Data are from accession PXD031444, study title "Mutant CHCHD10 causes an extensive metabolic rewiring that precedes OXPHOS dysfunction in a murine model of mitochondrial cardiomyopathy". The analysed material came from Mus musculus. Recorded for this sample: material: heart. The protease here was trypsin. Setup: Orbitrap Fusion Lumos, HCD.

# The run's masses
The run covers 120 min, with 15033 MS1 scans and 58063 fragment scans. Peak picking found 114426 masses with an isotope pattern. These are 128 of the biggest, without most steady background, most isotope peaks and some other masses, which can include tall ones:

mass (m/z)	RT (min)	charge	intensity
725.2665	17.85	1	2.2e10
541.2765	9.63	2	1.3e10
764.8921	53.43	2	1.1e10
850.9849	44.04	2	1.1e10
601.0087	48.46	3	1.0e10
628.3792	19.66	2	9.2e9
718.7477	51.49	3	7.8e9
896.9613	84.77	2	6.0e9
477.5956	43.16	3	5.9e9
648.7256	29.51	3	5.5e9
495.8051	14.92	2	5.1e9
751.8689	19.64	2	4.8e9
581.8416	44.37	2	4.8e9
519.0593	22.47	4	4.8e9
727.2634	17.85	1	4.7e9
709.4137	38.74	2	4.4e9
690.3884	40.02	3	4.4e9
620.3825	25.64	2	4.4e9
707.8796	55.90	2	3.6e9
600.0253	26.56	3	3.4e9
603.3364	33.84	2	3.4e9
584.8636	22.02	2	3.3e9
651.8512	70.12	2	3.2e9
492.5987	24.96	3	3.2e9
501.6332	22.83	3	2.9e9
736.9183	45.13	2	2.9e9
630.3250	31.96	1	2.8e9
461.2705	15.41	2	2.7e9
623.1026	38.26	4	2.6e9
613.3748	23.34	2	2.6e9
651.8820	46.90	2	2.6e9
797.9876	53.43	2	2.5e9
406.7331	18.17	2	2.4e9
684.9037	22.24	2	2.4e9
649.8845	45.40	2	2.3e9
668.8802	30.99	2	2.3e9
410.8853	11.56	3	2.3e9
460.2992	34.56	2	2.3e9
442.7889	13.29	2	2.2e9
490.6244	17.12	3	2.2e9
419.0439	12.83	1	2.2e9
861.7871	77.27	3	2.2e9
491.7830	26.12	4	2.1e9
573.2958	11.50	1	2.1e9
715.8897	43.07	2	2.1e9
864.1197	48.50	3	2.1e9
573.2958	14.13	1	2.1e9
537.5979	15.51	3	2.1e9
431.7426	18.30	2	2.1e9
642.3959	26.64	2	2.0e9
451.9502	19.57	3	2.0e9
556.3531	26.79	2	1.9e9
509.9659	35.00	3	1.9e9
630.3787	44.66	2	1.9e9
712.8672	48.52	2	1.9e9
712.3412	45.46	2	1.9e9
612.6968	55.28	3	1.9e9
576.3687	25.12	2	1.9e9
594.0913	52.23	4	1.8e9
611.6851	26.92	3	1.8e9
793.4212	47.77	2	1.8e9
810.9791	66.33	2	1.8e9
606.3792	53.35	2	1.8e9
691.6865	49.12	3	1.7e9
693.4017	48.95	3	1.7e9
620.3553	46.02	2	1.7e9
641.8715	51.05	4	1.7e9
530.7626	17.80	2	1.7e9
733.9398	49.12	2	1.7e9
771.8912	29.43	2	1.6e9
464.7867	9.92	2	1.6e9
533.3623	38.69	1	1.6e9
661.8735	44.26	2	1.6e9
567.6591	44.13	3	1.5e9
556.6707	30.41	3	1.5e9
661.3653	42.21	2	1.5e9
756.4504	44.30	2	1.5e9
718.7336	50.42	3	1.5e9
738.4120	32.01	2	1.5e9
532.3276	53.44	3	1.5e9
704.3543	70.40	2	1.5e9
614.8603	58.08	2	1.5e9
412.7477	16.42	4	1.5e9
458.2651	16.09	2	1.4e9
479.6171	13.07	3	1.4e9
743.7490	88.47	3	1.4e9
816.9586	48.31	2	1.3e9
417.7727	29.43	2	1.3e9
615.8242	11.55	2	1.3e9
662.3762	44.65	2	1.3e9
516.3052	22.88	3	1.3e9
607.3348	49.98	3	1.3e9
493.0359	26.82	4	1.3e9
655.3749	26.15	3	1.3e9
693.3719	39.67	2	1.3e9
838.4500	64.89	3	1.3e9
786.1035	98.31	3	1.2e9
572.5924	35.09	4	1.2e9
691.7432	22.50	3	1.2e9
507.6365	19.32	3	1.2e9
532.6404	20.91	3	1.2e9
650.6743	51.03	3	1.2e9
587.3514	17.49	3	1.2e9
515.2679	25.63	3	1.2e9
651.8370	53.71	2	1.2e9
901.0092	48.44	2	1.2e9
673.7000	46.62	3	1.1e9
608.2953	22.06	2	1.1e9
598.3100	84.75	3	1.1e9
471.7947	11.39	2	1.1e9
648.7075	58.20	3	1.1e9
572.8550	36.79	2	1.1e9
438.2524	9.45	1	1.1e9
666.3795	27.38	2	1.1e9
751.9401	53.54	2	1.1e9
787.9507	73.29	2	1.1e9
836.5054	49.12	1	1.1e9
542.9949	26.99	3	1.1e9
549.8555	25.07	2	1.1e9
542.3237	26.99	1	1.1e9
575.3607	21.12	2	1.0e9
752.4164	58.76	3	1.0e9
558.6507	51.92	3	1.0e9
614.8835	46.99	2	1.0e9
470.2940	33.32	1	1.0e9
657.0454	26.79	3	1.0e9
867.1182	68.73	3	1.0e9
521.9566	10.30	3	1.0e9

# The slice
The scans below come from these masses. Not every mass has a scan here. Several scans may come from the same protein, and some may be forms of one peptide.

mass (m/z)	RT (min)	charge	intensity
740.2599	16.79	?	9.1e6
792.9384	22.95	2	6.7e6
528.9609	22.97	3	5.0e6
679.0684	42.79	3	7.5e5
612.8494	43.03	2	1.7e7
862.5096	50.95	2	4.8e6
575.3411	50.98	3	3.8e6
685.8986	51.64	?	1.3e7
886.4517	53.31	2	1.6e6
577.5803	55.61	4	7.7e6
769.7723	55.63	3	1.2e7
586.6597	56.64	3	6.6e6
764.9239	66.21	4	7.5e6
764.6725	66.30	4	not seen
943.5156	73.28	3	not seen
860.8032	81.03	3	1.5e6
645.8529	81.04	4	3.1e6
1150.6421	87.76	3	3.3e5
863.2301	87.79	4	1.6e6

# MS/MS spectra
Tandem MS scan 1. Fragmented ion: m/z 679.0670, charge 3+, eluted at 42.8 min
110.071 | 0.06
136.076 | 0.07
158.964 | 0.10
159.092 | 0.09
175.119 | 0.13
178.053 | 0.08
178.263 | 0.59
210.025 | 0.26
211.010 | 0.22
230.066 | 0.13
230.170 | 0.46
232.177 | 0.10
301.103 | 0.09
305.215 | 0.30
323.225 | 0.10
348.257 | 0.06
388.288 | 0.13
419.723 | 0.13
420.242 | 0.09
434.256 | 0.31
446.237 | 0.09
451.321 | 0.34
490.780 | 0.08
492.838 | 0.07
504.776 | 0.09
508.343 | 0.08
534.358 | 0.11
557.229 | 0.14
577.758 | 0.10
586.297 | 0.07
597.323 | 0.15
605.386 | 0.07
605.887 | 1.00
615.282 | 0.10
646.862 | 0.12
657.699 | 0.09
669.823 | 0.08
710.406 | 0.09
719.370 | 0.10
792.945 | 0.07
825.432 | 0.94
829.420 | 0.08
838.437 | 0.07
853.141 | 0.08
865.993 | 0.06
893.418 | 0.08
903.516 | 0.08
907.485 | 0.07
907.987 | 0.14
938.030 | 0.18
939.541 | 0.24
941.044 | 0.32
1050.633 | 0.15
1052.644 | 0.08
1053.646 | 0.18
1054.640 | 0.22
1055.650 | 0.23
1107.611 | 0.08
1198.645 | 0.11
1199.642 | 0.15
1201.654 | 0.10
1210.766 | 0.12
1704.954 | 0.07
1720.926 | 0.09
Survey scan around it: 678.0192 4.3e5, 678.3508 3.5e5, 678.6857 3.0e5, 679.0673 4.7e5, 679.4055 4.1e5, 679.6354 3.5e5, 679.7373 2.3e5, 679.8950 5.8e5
Top hit: [TMTpro]-EYIDPETK[TMTpro]K[TMTpro] [firm]
Protein: Casein kinase I isoform gamma-2 (Csnk1g2, Q8BVP5) (or a close relative)
Peak assignments: immonium Y at 136.076 | intact tag at 305.215 | b1 at 434.256 | y1 at 451.321 | y3²⁺ at 492.838 | b2 at 597.323 | y5²⁺ at 605.887 | b3 at 710.406 | b8²⁺ at 792.945 | b4 at 825.432 | y5 at 1210.766

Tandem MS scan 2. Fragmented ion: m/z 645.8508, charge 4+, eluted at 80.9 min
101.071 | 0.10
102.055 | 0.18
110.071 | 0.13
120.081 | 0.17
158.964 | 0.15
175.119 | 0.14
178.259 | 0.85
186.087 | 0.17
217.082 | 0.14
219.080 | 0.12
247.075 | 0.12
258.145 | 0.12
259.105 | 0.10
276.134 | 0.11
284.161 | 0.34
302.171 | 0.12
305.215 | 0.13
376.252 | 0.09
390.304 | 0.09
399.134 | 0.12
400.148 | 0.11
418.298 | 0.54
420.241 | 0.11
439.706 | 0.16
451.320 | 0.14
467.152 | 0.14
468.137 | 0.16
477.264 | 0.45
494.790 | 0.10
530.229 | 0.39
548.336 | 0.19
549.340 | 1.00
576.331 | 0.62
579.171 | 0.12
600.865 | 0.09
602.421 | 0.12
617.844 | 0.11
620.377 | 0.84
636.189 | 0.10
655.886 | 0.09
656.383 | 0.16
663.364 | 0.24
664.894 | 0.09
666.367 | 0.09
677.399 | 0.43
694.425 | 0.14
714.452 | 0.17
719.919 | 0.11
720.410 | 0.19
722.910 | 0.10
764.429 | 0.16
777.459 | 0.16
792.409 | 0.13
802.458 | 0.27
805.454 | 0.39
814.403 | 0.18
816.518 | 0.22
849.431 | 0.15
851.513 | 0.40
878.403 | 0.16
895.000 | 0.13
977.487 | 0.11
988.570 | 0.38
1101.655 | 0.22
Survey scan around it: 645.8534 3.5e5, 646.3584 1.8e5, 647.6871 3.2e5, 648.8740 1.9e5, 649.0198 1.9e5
Top hit: [TMTpro]-DGVSEGQFQQVLHHELLAIR [firm]
Protein: Protein argonaute-2 (Ago2, Q8CJG0)
Peak assignments: immonium Q at 101.071 | immonium E at 102.055 | immonium H at 110.071 | immonium F at 120.081 | y1 at 175.119 | intact tag at 305.215 | b1 at 420.241 | b2 at 477.264 | y8²⁺ at 494.790 | a3 at 548.336 | b3 at 576.331 | y10²⁺ at 600.865 | y11-H2O²⁺ at 655.886 | y11-NH3²⁺ at 656.383 | b4 at 663.364 | y11²⁺ at 664.894 | y6 at 714.452 | y12-H2O²⁺ at 719.919 | y12-NH3²⁺ at 720.410 | b5 at 792.409 | y13²⁺ at 802.458 | b6 at 849.431 | y7 at 851.513 | y15²⁺ at 895.000 | b7 at 977.487 | y8 at 988.570 | y9 at 1101.655

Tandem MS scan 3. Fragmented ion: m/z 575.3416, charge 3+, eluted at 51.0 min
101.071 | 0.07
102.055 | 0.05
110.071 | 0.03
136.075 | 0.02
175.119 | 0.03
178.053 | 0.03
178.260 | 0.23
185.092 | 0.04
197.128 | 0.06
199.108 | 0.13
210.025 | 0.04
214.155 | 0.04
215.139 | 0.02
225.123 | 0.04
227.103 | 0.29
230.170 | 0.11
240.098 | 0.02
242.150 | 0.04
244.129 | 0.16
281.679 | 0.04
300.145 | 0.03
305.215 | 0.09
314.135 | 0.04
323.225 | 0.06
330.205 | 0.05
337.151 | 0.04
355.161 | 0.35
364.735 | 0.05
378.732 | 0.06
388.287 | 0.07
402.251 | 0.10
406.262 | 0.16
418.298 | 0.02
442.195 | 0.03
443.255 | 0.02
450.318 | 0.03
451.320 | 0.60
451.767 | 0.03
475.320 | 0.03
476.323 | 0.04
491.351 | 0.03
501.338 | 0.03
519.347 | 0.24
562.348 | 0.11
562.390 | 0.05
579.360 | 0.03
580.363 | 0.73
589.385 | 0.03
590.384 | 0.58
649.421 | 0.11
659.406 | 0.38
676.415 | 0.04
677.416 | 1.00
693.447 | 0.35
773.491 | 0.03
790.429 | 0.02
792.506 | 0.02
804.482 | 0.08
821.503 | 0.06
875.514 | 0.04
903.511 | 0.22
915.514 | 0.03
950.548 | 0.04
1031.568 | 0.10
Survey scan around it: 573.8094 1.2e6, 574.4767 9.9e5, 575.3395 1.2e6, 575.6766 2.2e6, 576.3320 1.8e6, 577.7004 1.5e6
Top hit: [TMTpro]-TLASPEQLEK[TMTpro] [firm]
Protein: Isoform 3 of TSC22 domain family protein 3 (Tsc22d3, Q9Z2S7-3) (or a close relative)
Peak assignments: immonium Q at 101.071 | immonium E at 102.055 | int. SP at 185.092 | int. PE-CO at 199.108 | int. QL-CO at 214.155 | int. PE at 227.103 | int. QL at 242.150 | y2-H2O²⁺ at 281.679 | intact tag at 305.215 | int. SPE at 314.135 | int. PEQ-H2O at 337.151 | int. PEQ at 355.161 | y4-H2O²⁺ at 402.251 | b1 at 406.262 | int. SPEQ at 442.195 | y1 at 451.320 | a2 at 491.351 | b2-H2O at 501.338 | b2 at 519.347 | y2-H2O at 562.348 | a3 at 562.390 | y2 at 580.363 | b3 at 590.384 | a4 at 649.421 | b4-H2O at 659.406 | y3-NH3 at 676.415 | b4 at 677.416 | y3 at 693.447 | y4-NH3 at 804.482 | y4 at 821.503 | a6 at 875.514 | b6 at 903.511 | y5 at 950.548 | b7 at 1031.568

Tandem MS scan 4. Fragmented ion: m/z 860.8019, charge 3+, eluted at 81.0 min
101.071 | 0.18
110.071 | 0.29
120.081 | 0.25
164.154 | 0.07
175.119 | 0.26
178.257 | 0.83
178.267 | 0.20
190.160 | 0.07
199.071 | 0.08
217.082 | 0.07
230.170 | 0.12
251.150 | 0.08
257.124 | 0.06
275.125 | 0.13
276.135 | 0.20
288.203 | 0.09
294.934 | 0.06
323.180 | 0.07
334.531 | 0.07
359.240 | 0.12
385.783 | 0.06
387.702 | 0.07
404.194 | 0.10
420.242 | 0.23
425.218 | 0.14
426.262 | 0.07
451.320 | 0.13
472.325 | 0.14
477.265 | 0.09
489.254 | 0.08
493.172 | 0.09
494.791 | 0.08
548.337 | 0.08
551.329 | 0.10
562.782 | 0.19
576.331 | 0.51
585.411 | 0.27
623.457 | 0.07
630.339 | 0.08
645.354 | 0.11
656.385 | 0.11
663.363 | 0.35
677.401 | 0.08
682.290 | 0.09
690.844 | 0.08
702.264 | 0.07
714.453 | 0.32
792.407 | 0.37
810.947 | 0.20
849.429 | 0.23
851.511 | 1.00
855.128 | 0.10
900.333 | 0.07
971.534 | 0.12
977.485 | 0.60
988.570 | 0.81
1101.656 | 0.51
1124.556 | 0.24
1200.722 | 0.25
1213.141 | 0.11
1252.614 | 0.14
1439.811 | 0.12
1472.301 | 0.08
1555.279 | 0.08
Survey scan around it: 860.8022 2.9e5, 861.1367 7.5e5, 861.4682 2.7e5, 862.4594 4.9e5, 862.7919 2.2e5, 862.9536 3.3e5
The same neutral mass as scan 2, in a different charge state and at about the same time. The peaks in common include scan 2's b6, b7, y1, y6, y7, y8, y8²⁺ and y9.
Top hit: [TMTpro]-DGVSEGQFQQVLHHELLAIR [firm]
Protein: Protein argonaute-2 (Ago2, Q8CJG0)
Peak assignments: immonium Q at 101.071 | immonium H at 110.071 | immonium F at 120.081 | y1 at 175.119 | int. SE-H2O at 199.071 | int. SE at 217.082 | int. LH at 251.150 | int. QQ at 257.124 | int. HH at 275.125 | int. QF at 276.135 | y2 at 288.203 | y3 at 359.240 | int. QFQ at 404.194 | b1 at 420.242 | y7²⁺ at 426.262 | y4 at 472.325 | b2 at 477.265 | y8²⁺ at 494.791 | a3 at 548.337 | y9²⁺ at 551.329 | b3 at 576.331 | y5 at 585.411 | b4-H2O at 645.354 | y11-NH3²⁺ at 656.385 | b4 at 663.363 | y6 at 714.453 | b5 at 792.407 | b6 at 849.429 | y7 at 851.511 | precursor-NH3³⁺ at 855.128 | y8-NH3 at 971.534 | b7 at 977.485 | y8 at 988.570 | y9 at 1101.656 | b8 at 1124.556 | y10 at 1200.722 | b9 at 1252.614 | y12-NH3 at 1439.811

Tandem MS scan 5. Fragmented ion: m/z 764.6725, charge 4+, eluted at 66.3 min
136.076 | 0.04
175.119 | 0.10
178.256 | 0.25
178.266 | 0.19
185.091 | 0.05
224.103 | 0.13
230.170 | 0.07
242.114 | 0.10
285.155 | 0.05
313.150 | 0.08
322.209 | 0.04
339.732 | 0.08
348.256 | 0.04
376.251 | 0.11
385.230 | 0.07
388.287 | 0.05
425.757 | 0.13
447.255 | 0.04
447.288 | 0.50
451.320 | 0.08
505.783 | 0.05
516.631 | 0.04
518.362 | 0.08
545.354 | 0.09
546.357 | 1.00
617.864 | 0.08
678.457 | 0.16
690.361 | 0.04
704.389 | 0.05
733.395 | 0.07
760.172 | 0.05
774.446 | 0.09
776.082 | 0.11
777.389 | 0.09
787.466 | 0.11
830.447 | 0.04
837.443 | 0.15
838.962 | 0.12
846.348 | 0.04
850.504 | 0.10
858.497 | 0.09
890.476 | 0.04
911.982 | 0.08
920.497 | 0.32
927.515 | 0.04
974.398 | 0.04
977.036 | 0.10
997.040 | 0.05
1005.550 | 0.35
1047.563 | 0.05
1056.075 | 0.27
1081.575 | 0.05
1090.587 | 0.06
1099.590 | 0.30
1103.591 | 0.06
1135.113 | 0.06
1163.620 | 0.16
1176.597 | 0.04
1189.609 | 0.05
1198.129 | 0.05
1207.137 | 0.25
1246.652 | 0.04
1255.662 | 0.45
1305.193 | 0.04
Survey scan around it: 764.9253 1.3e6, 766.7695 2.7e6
Top hit: [TMTpro]-AAVPSGASTGIYEALELRDGDK[TMTpro]AR [firm]
Protein: Beta-enolase (Eno3, P21550)
Peak assignments: immonium Y at 136.076 | y1 at 175.119 | int. PS at 185.091 | int. PSG-H2O at 224.103 | int. PSG at 242.114 | int. PSGA at 313.150 | y3²⁺ at 339.732 | a1 at 348.256 | b1 at 376.251 | y5²⁺ at 425.757 | b2 at 447.288 | y11³⁺ at 516.631 | a3 at 518.362 | b3 at 546.357 | y8²⁺ at 617.864 | y3 at 678.457 | y16³⁺ at 704.389 | y17³⁺ at 733.395 | precursor-H2O⁴⁺ at 760.172 | y11²⁺ at 774.446 | y19³⁺ at 776.082 | b6 at 787.466 | y12-NH3²⁺ at 830.447 | y21³⁺ at 837.443 | y12²⁺ at 838.962 | y5 at 850.504 | b7 at 858.497 | y13-NH3²⁺ at 911.982 | y13²⁺ at 920.497 | b8-H2O at 927.515 | y14²⁺ at 977.036 | y15-NH3²⁺ at 997.040 | y15²⁺ at 1005.550 | y16-NH3²⁺ at 1047.563 | y16²⁺ at 1056.075 | y17-H2O²⁺ at 1090.587 | y17²⁺ at 1099.590 | b10 at 1103.591 | y18²⁺ at 1135.113 | y19²⁺ at 1163.620 | b21²⁺ at 1189.609 | y20-H2O²⁺ at 1198.129 | y20²⁺ at 1207.137 | y21-H2O²⁺ at 1246.652 | y21²⁺ at 1255.662 | y22²⁺ at 1305.193

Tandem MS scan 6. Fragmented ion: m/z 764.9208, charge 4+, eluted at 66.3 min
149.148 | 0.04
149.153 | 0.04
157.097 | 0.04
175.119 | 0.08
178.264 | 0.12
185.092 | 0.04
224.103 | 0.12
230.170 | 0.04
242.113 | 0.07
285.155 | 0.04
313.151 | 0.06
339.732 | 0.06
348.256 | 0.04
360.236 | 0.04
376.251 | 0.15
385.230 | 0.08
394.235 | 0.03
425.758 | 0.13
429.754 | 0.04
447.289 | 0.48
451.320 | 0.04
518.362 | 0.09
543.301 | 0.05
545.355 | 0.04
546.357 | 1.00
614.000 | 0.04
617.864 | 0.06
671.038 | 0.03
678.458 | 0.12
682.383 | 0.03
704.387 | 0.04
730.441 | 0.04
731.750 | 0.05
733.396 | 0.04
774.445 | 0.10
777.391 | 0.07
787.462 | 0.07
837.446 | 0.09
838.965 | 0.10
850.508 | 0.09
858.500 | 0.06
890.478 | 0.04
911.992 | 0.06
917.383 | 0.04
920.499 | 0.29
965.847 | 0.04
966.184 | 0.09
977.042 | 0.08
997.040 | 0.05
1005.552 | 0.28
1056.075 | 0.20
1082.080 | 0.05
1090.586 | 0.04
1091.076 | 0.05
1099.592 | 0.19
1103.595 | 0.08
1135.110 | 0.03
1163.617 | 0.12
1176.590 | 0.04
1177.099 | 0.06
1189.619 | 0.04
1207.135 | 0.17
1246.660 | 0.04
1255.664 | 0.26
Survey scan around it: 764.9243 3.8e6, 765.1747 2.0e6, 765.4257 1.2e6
Top hit: [TMTpro]-AAVPSGASTGIYEALELRDGDK[TMTpro]AR with an M+1 precursor [firm]
Protein: Beta-enolase (Eno3, P21550)
Peak assignments: int. PS-CO at 157.097 | y1 at 175.119 | int. PS at 185.092 | int. PSG-H2O at 224.103 | int. PSG at 242.113 | int. PSGA at 313.151 | y3²⁺ at 339.732 | a1 at 348.256 | b1 at 376.251 | y5²⁺ at 425.758 | b2 at 447.289 | a3 at 518.362 | b3 at 546.357 | y13³⁺ at 614.000 | y8²⁺ at 617.864 | y3 at 678.458 | y9²⁺ at 682.383 | y16³⁺ at 704.387 | b5 at 730.441 | y17³⁺ at 733.396 | y11²⁺ at 774.445 | b6 at 787.462 | y21³⁺ at 837.446 | y12²⁺ at 838.965 | y5 at 850.508 | b7 at 858.500 | y13-NH3²⁺ at 911.992 | y13²⁺ at 920.499 | y14²⁺ at 977.042 | y15-NH3²⁺ at 997.040 | y15²⁺ at 1005.552 | y16²⁺ at 1056.075 | y17-H2O²⁺ at 1090.586 | y17-NH3²⁺ at 1091.076 | y17²⁺ at 1099.592 | b10 at 1103.595 | y18²⁺ at 1135.110 | y19²⁺ at 1163.617 | b21²⁺ at 1189.619 | y20²⁺ at 1207.135 | y21-H2O²⁺ at 1246.660 | y21²⁺ at 1255.664

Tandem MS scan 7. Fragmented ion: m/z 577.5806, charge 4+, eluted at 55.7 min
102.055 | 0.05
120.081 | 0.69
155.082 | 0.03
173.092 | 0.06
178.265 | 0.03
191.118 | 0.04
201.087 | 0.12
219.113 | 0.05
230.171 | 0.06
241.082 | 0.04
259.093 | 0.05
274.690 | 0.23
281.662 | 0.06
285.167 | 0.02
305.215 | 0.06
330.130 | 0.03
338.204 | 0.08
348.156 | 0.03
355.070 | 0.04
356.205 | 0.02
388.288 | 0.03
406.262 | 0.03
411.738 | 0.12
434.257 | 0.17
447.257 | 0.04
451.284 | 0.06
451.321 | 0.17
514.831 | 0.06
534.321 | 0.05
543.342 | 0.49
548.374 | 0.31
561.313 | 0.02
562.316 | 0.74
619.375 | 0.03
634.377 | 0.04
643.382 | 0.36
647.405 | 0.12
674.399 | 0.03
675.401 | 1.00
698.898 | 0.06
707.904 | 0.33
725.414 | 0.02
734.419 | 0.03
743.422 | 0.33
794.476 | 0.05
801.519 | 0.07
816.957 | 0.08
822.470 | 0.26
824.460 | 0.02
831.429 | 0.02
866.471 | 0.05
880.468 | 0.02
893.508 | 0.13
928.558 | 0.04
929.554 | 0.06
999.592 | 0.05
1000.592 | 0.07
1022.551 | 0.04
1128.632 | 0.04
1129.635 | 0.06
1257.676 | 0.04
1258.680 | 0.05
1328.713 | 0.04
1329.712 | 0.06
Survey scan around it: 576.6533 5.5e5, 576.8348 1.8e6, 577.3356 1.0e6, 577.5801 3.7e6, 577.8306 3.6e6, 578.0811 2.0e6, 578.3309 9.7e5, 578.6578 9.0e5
Top hit: [TMTpro]-EQLFAEEAGARPGVPK[TMTpro] [firm]
Protein: von Willebrand factor A domain-containing protein 1 (Vwa1, Q8R2Z5)
Peak assignments: immonium E at 102.055 | immonium F at 120.081 | int. PG at 155.082 | int. AE-CO at 173.092 | int. FA-CO at 191.118 | int. AE at 201.087 | int. FA at 219.113 | int. EE-H2O at 241.082 | int. EE at 259.093 | y2²⁺ at 274.690 | int. GAR at 285.167 | intact tag at 305.215 | int. AEE at 330.130 | int. FAE at 348.156 | int. AGAR at 356.205 | a1 at 406.262 | b1 at 434.257 | y1 at 451.321 | y7²⁺ at 514.831 | a2 at 534.321 | y8²⁺ at 543.342 | y2 at 548.374 | b2 at 562.316 | y10-H2O²⁺ at 634.377 | y10²⁺ at 643.382 | a3 at 647.405 | b3 at 675.401 | y11-H2O²⁺ at 698.898 | y11²⁺ at 707.904 | y12-H2O²⁺ at 734.419 | y12²⁺ at 743.422 | a4 at 794.476 | y5 at 801.519 | y13²⁺ at 816.957 | b4 at 822.470 | b14²⁺ at 880.468 | b5 at 893.508 | b6 at 1022.551

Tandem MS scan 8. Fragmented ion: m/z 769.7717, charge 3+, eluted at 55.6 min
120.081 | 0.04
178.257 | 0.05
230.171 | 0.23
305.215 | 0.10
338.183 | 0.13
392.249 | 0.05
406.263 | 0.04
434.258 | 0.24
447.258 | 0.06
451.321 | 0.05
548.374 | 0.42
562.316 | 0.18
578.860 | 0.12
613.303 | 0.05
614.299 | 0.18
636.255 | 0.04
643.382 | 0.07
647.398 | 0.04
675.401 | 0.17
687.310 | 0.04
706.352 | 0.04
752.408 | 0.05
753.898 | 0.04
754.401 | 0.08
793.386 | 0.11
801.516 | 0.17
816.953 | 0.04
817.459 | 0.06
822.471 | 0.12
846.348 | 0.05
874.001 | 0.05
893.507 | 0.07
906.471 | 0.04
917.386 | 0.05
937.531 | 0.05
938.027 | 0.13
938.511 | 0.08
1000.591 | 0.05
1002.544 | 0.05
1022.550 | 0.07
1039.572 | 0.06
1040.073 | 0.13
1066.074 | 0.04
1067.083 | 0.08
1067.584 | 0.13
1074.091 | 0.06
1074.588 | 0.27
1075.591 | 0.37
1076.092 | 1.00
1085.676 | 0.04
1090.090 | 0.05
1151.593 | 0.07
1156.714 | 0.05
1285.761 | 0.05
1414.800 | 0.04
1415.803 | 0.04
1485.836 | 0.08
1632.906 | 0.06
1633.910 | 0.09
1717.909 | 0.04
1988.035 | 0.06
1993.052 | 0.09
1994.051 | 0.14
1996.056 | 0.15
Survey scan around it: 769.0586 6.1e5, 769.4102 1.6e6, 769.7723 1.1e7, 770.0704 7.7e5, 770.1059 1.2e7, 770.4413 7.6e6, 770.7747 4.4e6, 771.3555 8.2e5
Same neutral mass as scan 7, in a different charge state and at about the same time. Recurring here: that scan's b4, b5, b6, y1, y2, y5, y10²⁺ and y13²⁺.
Top hit: [TMTpro]-EQLFAEEAGARPGVPK[TMTpro] [firm]
Protein: von Willebrand factor A domain-containing protein 1 (Vwa1, Q8R2Z5)
Peak assignments: immonium F at 120.081 | intact tag at 305.215 | a1 at 406.263 | b1 at 434.258 | y1 at 451.321 | y2 at 548.374 | b2 at 562.316 | y9²⁺ at 578.860 | y10²⁺ at 643.382 | b3 at 675.401 | b11²⁺ at 753.898 | y5 at 801.516 | y13²⁺ at 816.953 | y13²⁺ 13C at 817.459 | b4 at 822.471 | b5 at 893.507 | y15²⁺ at 937.531 | b6 at 1022.550 | y8 at 1085.676 | b7 at 1151.593 | y9 at 1156.714 | y10 at 1285.761 | y11 at 1414.800 | y11 13C at 1415.803 | y12 at 1485.836 | y13 at 1632.906 | y13 13C at 1633.910

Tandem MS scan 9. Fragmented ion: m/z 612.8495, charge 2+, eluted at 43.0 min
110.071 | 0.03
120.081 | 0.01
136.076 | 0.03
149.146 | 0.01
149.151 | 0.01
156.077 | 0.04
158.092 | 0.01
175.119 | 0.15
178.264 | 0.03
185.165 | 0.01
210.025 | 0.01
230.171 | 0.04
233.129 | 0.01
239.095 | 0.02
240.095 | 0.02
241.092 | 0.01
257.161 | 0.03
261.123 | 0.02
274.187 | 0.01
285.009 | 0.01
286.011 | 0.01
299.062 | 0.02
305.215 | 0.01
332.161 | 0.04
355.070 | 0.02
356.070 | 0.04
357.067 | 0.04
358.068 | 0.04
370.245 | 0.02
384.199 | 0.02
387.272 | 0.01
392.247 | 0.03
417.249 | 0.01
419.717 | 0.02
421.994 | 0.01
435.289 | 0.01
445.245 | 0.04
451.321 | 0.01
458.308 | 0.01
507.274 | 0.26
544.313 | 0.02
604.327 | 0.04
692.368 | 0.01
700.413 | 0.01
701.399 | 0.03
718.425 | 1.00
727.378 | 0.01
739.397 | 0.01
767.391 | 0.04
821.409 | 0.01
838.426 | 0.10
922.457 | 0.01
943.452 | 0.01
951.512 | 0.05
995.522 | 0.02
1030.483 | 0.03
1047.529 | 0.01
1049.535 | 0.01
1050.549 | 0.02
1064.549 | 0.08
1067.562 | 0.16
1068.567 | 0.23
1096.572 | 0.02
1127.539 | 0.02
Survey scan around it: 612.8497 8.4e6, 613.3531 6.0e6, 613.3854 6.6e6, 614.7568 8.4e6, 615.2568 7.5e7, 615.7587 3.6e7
Top hit: [TMTpro]-SDPYALVR [firm]
Protein: Extended synaptotagmin-1 (Esyt1, Q3U7R1)
Peak assignments: immonium Y at 136.076 | y1-NH3 at 158.092 | y1 at 175.119 | int. PY-CO at 233.129 | y2-NH3 at 257.161 | int. PY at 261.123 | y2 at 274.187 | intact tag at 305.215 | int. PYA at 332.161 | y3-NH3 at 370.245 | y3 at 387.272 | b1 at 392.247 | int. PYAL at 445.245 | y4 at 458.308 | b2 at 507.274 | int. PYALV at 544.313 | b3 at 604.327 | y6-NH3 at 701.399 | y6 at 718.425 | a4 at 739.397 | b4 at 767.391 | b5 at 838.426 | b6 at 951.512

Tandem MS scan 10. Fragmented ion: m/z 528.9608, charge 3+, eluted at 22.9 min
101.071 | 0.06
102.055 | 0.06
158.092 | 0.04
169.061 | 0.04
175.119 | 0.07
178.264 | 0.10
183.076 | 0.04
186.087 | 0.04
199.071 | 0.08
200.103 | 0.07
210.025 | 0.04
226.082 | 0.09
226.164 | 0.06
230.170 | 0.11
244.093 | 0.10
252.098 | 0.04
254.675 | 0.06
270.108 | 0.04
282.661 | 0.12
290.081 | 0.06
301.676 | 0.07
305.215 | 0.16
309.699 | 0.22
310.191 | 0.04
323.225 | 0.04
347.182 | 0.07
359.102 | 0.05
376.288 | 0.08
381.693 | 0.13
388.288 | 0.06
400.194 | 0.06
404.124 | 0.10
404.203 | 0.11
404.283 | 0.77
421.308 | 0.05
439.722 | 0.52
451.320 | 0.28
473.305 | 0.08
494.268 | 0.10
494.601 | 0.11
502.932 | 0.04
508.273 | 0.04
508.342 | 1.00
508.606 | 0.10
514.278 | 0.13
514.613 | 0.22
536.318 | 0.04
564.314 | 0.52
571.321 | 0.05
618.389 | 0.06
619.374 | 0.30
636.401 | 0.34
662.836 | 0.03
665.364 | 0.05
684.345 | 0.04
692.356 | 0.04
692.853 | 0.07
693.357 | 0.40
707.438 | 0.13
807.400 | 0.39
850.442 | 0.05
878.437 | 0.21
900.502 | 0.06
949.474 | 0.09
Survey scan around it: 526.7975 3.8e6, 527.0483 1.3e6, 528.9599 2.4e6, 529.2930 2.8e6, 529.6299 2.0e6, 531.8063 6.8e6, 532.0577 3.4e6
Top hit: [TMTpro]-VC[Carbamidomethyl]ENAAQGK[TMTpro] [firm]
Protein: Cadherin-5 (Cdh5, P55284)
Peak assignments: immonium Q at 101.071 | immonium E at 102.055 | int. NA-CO at 158.092 | int. NA at 186.087 | int. AQ at 200.103 | int. EN-H2O at 226.082 | y1²⁺ at 226.164 | int. EN at 244.093 | y2²⁺ at 254.675 | int. C[Carbamidomethyl]E at 290.081 | intact tag at 305.215 | y3-NH3²⁺ at 310.191 | a1 at 376.288 | int. C[Carbamidomethyl]EN at 404.124 | b1 at 404.283 | y1 at 451.320 | y2 at 508.342 | a2 at 536.318 | b2 at 564.314 | y3-H2O at 618.389 | y3-NH3 at 619.374 | y3 at 636.401 | a3 at 665.364 | b3 at 693.357 | y4 at 707.438 | b4 at 807.400 | a5 at 850.442 | b5 at 878.437 | b6 at 949.474

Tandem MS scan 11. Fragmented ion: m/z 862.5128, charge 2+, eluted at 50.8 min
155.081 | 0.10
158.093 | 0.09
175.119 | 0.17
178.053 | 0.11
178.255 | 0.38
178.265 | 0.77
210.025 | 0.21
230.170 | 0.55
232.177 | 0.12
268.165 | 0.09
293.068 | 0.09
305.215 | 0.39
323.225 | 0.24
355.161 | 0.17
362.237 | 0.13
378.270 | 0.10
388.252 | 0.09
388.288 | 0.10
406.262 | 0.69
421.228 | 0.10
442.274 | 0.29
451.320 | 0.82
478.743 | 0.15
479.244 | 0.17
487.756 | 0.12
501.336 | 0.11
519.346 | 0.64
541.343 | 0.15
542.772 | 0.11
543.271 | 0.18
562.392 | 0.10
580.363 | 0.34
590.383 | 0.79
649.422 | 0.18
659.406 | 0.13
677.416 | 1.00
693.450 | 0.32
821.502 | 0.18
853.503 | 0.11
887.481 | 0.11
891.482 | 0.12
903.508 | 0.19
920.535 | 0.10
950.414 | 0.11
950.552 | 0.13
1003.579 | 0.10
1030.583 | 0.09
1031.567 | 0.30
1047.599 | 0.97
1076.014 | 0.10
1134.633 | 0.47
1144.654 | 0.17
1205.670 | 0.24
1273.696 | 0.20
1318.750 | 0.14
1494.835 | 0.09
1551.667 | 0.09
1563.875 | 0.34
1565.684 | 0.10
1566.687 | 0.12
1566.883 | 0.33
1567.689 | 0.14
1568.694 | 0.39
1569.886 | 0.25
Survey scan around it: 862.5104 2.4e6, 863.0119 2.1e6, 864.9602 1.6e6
The same neutral mass as scan 3, in a different charge state and at about the same time. The peaks in common include that scan's b4, b6, b7, y1, y2, y3, y4 and y5.
Top hit: [TMTpro]-TLASPEQLEK[TMTpro] [firm]
Protein: Isoform 3 of TSC22 domain family protein 3 (Tsc22d3, Q9Z2S7-3) (or a close relative)
Peak assignments: intact tag at 305.215 | int. PEQ at 355.161 | a1 at 378.270 | b1 at 406.262 | y1 at 451.320 | b2-H2O at 501.336 | b2 at 519.346 | a3 at 562.392 | y2 at 580.363 | b3 at 590.383 | a4 at 649.422 | b4-H2O at 659.406 | b4 at 677.416 | y3 at 693.450 | y4 at 821.502 | precursor-H2O²⁺ at 853.503 | b6 at 903.508 | y5 at 950.552 | a7 at 1003.579 | y6-NH3 at 1030.583 | b7 at 1031.567 | y6 at 1047.599 | y7 at 1134.633 | b8 at 1144.654 | y8 at 1205.670 | b9 at 1273.696 | y9 at 1318.750

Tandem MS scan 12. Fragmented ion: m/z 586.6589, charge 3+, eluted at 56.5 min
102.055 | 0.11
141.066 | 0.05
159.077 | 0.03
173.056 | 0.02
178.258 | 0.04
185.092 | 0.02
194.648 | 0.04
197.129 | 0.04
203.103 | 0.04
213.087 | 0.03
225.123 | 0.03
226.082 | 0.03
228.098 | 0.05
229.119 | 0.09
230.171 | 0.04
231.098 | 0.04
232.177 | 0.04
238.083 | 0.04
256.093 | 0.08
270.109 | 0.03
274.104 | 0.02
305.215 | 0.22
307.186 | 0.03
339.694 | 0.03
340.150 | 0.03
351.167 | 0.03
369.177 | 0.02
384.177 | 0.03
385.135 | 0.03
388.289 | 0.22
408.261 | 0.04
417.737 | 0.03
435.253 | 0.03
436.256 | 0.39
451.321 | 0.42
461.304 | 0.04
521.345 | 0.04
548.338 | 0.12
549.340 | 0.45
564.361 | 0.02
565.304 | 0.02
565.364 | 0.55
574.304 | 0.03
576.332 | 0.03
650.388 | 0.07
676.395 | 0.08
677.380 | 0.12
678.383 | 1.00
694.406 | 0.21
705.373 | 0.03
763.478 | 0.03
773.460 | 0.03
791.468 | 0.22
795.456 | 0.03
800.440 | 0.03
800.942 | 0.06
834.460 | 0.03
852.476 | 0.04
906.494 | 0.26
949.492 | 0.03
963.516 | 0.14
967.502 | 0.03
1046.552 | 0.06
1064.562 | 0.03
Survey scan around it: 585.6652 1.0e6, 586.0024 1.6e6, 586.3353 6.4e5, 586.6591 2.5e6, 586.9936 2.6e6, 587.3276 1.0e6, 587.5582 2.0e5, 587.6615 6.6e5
Top hit: [TMTpro]-MIELDGTENK[TMTpro] [fair]; or [TMTpro]-MLELDGTENK[TMTpro] [speculative]
Leucine and isoleucine cannot be told apart here.
Protein: Beta-enolase (Eno3, P21550) (or a close relative)
Peak assignments (first sequence): immonium E at 102.055 | int. GT-H2O at 141.066 | int. GT at 159.077 | int. DG at 173.056 | int. TE-CO at 203.103 | int. TE-H2O at 213.087 | int. LD at 229.119 | int. TE at 231.098 | int. DGT-H2O at 256.093 | int. DGT at 274.104 | intact tag at 305.215 | a1 at 408.261 | y5-H2O²⁺ at 417.737 | b1 at 436.256 | y1 at 451.321 | a2 at 521.345 | y2-NH3 at 548.338 | b2 at 549.340 | y2 at 565.364 | a3 at 650.388 | y3-H2O at 676.395 | y3-NH3 at 677.380 | b3 at 678.383 | y3 at 694.406 | b4-H2O at 773.460 | b4 at 791.468 | y4 at 795.456 | y5-H2O at 834.460 | y5 at 852.476 | b5 at 906.494 | y6-H2O at 949.492 | b6 at 963.516 | y6 at 967.502 | b7-H2O at 1046.552 | b7 at 1064.562

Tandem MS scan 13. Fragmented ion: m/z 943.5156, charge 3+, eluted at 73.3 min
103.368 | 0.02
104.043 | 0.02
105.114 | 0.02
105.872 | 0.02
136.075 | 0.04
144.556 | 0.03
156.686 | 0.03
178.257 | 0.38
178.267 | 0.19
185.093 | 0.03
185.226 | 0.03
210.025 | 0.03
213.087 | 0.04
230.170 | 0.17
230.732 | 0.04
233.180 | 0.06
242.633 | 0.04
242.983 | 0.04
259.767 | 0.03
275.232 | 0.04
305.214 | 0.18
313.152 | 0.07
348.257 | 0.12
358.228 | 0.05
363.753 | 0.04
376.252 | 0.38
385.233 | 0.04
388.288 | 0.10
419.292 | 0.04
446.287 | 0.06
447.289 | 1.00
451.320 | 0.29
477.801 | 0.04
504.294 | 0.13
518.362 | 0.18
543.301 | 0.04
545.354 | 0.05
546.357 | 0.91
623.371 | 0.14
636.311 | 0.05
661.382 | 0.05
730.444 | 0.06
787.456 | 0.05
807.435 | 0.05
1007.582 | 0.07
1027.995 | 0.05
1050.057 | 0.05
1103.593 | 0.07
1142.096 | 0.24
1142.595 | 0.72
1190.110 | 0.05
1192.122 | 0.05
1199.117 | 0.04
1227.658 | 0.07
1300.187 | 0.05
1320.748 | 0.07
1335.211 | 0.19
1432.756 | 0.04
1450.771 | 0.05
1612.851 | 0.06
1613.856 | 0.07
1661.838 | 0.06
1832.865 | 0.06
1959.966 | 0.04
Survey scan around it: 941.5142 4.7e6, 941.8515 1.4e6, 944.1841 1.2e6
Compared with scan 5, the neutral mass is about 227.14 Da lighter. Shared peaks include scan 5's b1, b2, b3 and b10. Moved by the same mass, divided by the ion's charge: that scan's y3 to 451.320 (y1 here), y5 to 623.371 (y3 here), y8²⁺ to 504.294 (y6²⁺ here), y19²⁺ to 1050.057 (y17²⁺ here), y21²⁺ to 1142.096 (y19²⁺ here).
Top hit: [TMTpro]-AAVPSGASTGIYEALELRDGDK[TMTpro] [firm]
Protein: Beta-enolase (Eno3, P21550) (or a close relative)
Peak assignments: immonium Y at 136.075 | int. PS at 185.093 | intact tag at 305.214 | int. PSGA at 313.152 | a1 at 348.257 | b1 at 376.252 | a2 at 419.292 | b2 at 447.289 | y1 at 451.320 | y6²⁺ at 504.294 | a3 at 518.362 | b3 at 546.357 | y3 at 623.371 | b5 at 730.444 | y6 at 1007.582 | y17²⁺ at 1050.057 | b10 at 1103.593 | y19²⁺ at 1142.096 | y9 at 1320.748 | y10-NH3 at 1432.756 | y11 at 1612.851 | y11 13C at 1613.856

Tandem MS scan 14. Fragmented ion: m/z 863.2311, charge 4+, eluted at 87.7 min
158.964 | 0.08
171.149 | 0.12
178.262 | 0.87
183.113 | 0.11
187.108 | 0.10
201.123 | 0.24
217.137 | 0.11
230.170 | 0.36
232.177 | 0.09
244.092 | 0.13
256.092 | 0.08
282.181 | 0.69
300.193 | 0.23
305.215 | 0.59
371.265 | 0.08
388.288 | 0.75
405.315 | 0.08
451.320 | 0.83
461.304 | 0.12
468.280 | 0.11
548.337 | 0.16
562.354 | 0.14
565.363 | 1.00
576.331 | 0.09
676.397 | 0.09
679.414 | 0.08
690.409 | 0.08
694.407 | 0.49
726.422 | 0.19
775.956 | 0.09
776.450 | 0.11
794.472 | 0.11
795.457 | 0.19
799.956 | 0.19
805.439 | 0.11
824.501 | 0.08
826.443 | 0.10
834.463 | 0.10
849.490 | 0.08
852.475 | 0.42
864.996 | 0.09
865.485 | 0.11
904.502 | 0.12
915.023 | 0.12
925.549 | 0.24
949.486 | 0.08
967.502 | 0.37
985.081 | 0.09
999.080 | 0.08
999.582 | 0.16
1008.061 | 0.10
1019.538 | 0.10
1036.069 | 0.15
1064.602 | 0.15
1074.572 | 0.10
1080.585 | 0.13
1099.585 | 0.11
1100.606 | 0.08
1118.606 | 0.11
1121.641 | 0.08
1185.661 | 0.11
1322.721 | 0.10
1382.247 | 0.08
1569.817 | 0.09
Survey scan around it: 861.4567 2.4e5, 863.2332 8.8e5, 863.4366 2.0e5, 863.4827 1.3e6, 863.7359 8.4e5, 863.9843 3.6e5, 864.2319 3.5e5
Top hit: LSVVDQEK[TMTpro]VDK[TMTpro]FMIELDGTENK[TMTpro] [firm]
Protein: Beta-enolase (Eno3, P21550)
Peak assignments: b2-H2O at 183.113 | int. SV at 187.108 | b2 at 201.123 | int. DQ at 244.092 | b3-H2O at 282.181 | b3 at 300.193 | intact tag at 305.215 | y1 at 451.320 | y2-NH3 at 548.337 | int. EK[TMTpro] at 562.354 | y2 at 565.363 | y3-H2O at 676.397 | int. QEK[TMTpro] at 690.409 | y3 at 694.407 | int. EK[TMTpro]VD at 776.450 | int. VDK[TMTpro]F at 794.472 | y4 at 795.457 | int. DQEK[TMTpro] at 805.439 | int. K[TMTpro]FMI at 824.501 | int. DK[TMTpro]FM at 826.443 | y5-H2O at 834.463 | y5 at 852.475 | b11²⁺ at 925.549 | y6-H2O at 949.486 | y6 at 967.502 | b12²⁺ at 999.080 | b12²⁺ 13C at 999.582 | y12-H2O²⁺ at 1008.061 | b13²⁺ at 1064.602 | y13²⁺ at 1074.572 | y7 at 1080.585 | b15²⁺ at 1185.661 | y9 at 1322.721

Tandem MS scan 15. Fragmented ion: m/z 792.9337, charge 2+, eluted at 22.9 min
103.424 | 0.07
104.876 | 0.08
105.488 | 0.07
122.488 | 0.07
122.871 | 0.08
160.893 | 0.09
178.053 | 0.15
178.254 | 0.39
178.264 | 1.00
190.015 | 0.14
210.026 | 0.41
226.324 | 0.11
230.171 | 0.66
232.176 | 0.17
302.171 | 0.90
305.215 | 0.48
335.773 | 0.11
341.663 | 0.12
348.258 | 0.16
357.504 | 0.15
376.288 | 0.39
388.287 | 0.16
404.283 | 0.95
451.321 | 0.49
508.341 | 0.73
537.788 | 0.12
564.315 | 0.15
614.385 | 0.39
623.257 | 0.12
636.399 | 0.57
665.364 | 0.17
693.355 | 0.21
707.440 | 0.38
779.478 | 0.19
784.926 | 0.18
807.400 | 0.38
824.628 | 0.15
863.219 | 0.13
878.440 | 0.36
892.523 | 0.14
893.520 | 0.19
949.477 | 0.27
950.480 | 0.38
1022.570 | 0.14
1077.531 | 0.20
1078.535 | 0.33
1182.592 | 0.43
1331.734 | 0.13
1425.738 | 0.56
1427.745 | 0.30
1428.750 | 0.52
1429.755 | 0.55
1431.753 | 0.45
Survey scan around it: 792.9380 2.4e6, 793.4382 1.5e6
Same neutral mass as scan 10, in a different charge state and at about the same time. Shared peaks include scan 10's b3, b4, b5, b6, y1, y2, y3 and y4.
Top hit: [TMTpro]-VC[Carbamidomethyl]ENAAQGK[TMTpro] [good]
Protein: Cadherin-5 (Cdh5, P55284)
Peak assignments: intact tag at 305.215 | a1 at 376.288 | b1 at 404.283 | y1 at 451.321 | y2 at 508.341 | b2 at 564.315 | y3 at 636.399 | a3 at 665.364 | b3 at 693.355 | y4 at 707.440 | b4 at 807.400 | b5 at 878.440 | y6 at 892.523 | b6 at 949.477 | b7 at 1077.531

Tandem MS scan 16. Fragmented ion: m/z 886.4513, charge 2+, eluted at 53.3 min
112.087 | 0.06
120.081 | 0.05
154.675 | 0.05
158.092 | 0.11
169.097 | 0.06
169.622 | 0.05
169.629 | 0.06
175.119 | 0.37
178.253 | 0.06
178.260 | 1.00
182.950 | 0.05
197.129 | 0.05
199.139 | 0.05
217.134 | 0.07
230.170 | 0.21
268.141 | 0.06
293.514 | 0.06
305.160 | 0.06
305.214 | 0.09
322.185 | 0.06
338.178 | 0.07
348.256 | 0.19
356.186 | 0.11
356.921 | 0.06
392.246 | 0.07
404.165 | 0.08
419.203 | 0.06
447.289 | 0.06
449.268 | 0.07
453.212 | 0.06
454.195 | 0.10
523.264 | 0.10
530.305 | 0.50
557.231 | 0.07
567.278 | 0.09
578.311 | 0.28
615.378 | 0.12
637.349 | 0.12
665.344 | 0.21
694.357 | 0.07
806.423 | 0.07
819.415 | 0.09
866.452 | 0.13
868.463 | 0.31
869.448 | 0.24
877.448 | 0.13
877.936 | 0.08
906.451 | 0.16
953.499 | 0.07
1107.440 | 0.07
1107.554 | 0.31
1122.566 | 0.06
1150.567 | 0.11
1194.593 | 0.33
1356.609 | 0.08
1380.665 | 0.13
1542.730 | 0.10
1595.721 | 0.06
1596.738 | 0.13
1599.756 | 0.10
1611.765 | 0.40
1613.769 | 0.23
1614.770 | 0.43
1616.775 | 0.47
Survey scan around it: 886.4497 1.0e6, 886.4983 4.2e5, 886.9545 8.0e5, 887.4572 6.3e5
Top hit: [TMTpro]-SGESPGSPFVSNFR [firm]
Protein: Isoform 3 of TSC22 domain family protein 3 (Tsc22d3, Q9Z2S7-3) (or a close relative)
Peak assignments: immonium R-NH3 at 112.087 | immonium F at 120.081 | y1-NH3 at 158.092 | y1 at 175.119 | y2-NH3 at 305.160 | intact tag at 305.214 | y2 at 322.185 | b1 at 392.246 | y3-NH3 at 419.203 | b2 at 449.268 | y4 at 523.264 | b3 at 578.311 | a4 at 637.349 | b4 at 665.344 | b6 at 819.415 | y7 at 866.452 | precursor-H2O²⁺ at 877.448 | precursor-NH3²⁺ at 877.936 | b7 at 906.451 | y10 at 1107.554 | b9 at 1150.567 | y11 at 1194.593 | y13 at 1380.665

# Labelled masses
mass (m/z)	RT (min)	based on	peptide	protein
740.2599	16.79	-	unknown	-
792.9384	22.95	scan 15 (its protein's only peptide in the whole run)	[TMTpro]-VC[Carbamidomethyl]ENAAQGK[TMTpro]	Cdh5 (rests on one peptide)
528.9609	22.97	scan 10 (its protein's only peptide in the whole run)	[TMTpro]-VC[Carbamidomethyl]ENAAQGK[TMTpro]	Cdh5 (rests on one peptide)
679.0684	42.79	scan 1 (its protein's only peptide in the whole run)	[TMTpro]-EYIDPETK[TMTpro]K[TMTpro]	Csnk1g2 (or a close relative) (rests on one peptide)
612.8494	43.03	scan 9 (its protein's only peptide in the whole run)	[TMTpro]-SDPYALVR	Esyt1 (rests on one peptide)
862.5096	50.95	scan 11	[TMTpro]-TLASPEQLEK[TMTpro]	Tsc22d3 (or a close relative)
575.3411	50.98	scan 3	[TMTpro]-TLASPEQLEK[TMTpro]	Tsc22d3 (or a close relative)
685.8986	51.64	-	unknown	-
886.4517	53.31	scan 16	[TMTpro]-SGESPGSPFVSNFR	Tsc22d3 (or a close relative)
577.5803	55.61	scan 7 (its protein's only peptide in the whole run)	[TMTpro]-EQLFAEEAGARPGVPK[TMTpro]	Vwa1 (rests on one peptide)
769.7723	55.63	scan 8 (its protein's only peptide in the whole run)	[TMTpro]-EQLFAEEAGARPGVPK[TMTpro]	Vwa1 (rests on one peptide)
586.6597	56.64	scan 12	[TMTpro]-MIELDGTENK[TMTpro] (I or L uncertain)	Eno3 (or a close relative)
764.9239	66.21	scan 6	[TMTpro]-AAVPSGASTGIYEALELRDGDK[TMTpro]AR with an M+1 precursor	Eno3
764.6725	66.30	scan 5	[TMTpro]-AAVPSGASTGIYEALELRDGDK[TMTpro]AR	Eno3
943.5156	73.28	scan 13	[TMTpro]-AAVPSGASTGIYEALELRDGDK[TMTpro]	Eno3 (or a close relative)
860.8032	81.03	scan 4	[TMTpro]-DGVSEGQFQQVLHHELLAIR	Ago2
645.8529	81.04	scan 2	[TMTpro]-DGVSEGQFQQVLHHELLAIR	Ago2
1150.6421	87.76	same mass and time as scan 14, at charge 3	LSVVDQEK[TMTpro]VDK[TMTpro]FMIELDGTENK[TMTpro]	Eno3
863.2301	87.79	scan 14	LSVVDQEK[TMTpro]VDK[TMTpro]FMIELDGTENK[TMTpro]	Eno3

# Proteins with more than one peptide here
- Scans 3, 11 and 16: 2 peptides of Isoform 3 of TSC22 domain family protein 3 (Tsc22d3, Q9Z2S7-3). These scans cover residues 34-47 and 163-172 of its 201 residues. Each could also come from a close relative.
- Scans 5, 6, 12, 13 and 14: 4 peptides of Beta-enolase (Eno3, P21550). These scans cover residues 33-56 and 82-103 of its 434 residues. 2 of the peptides could also come from a close relative.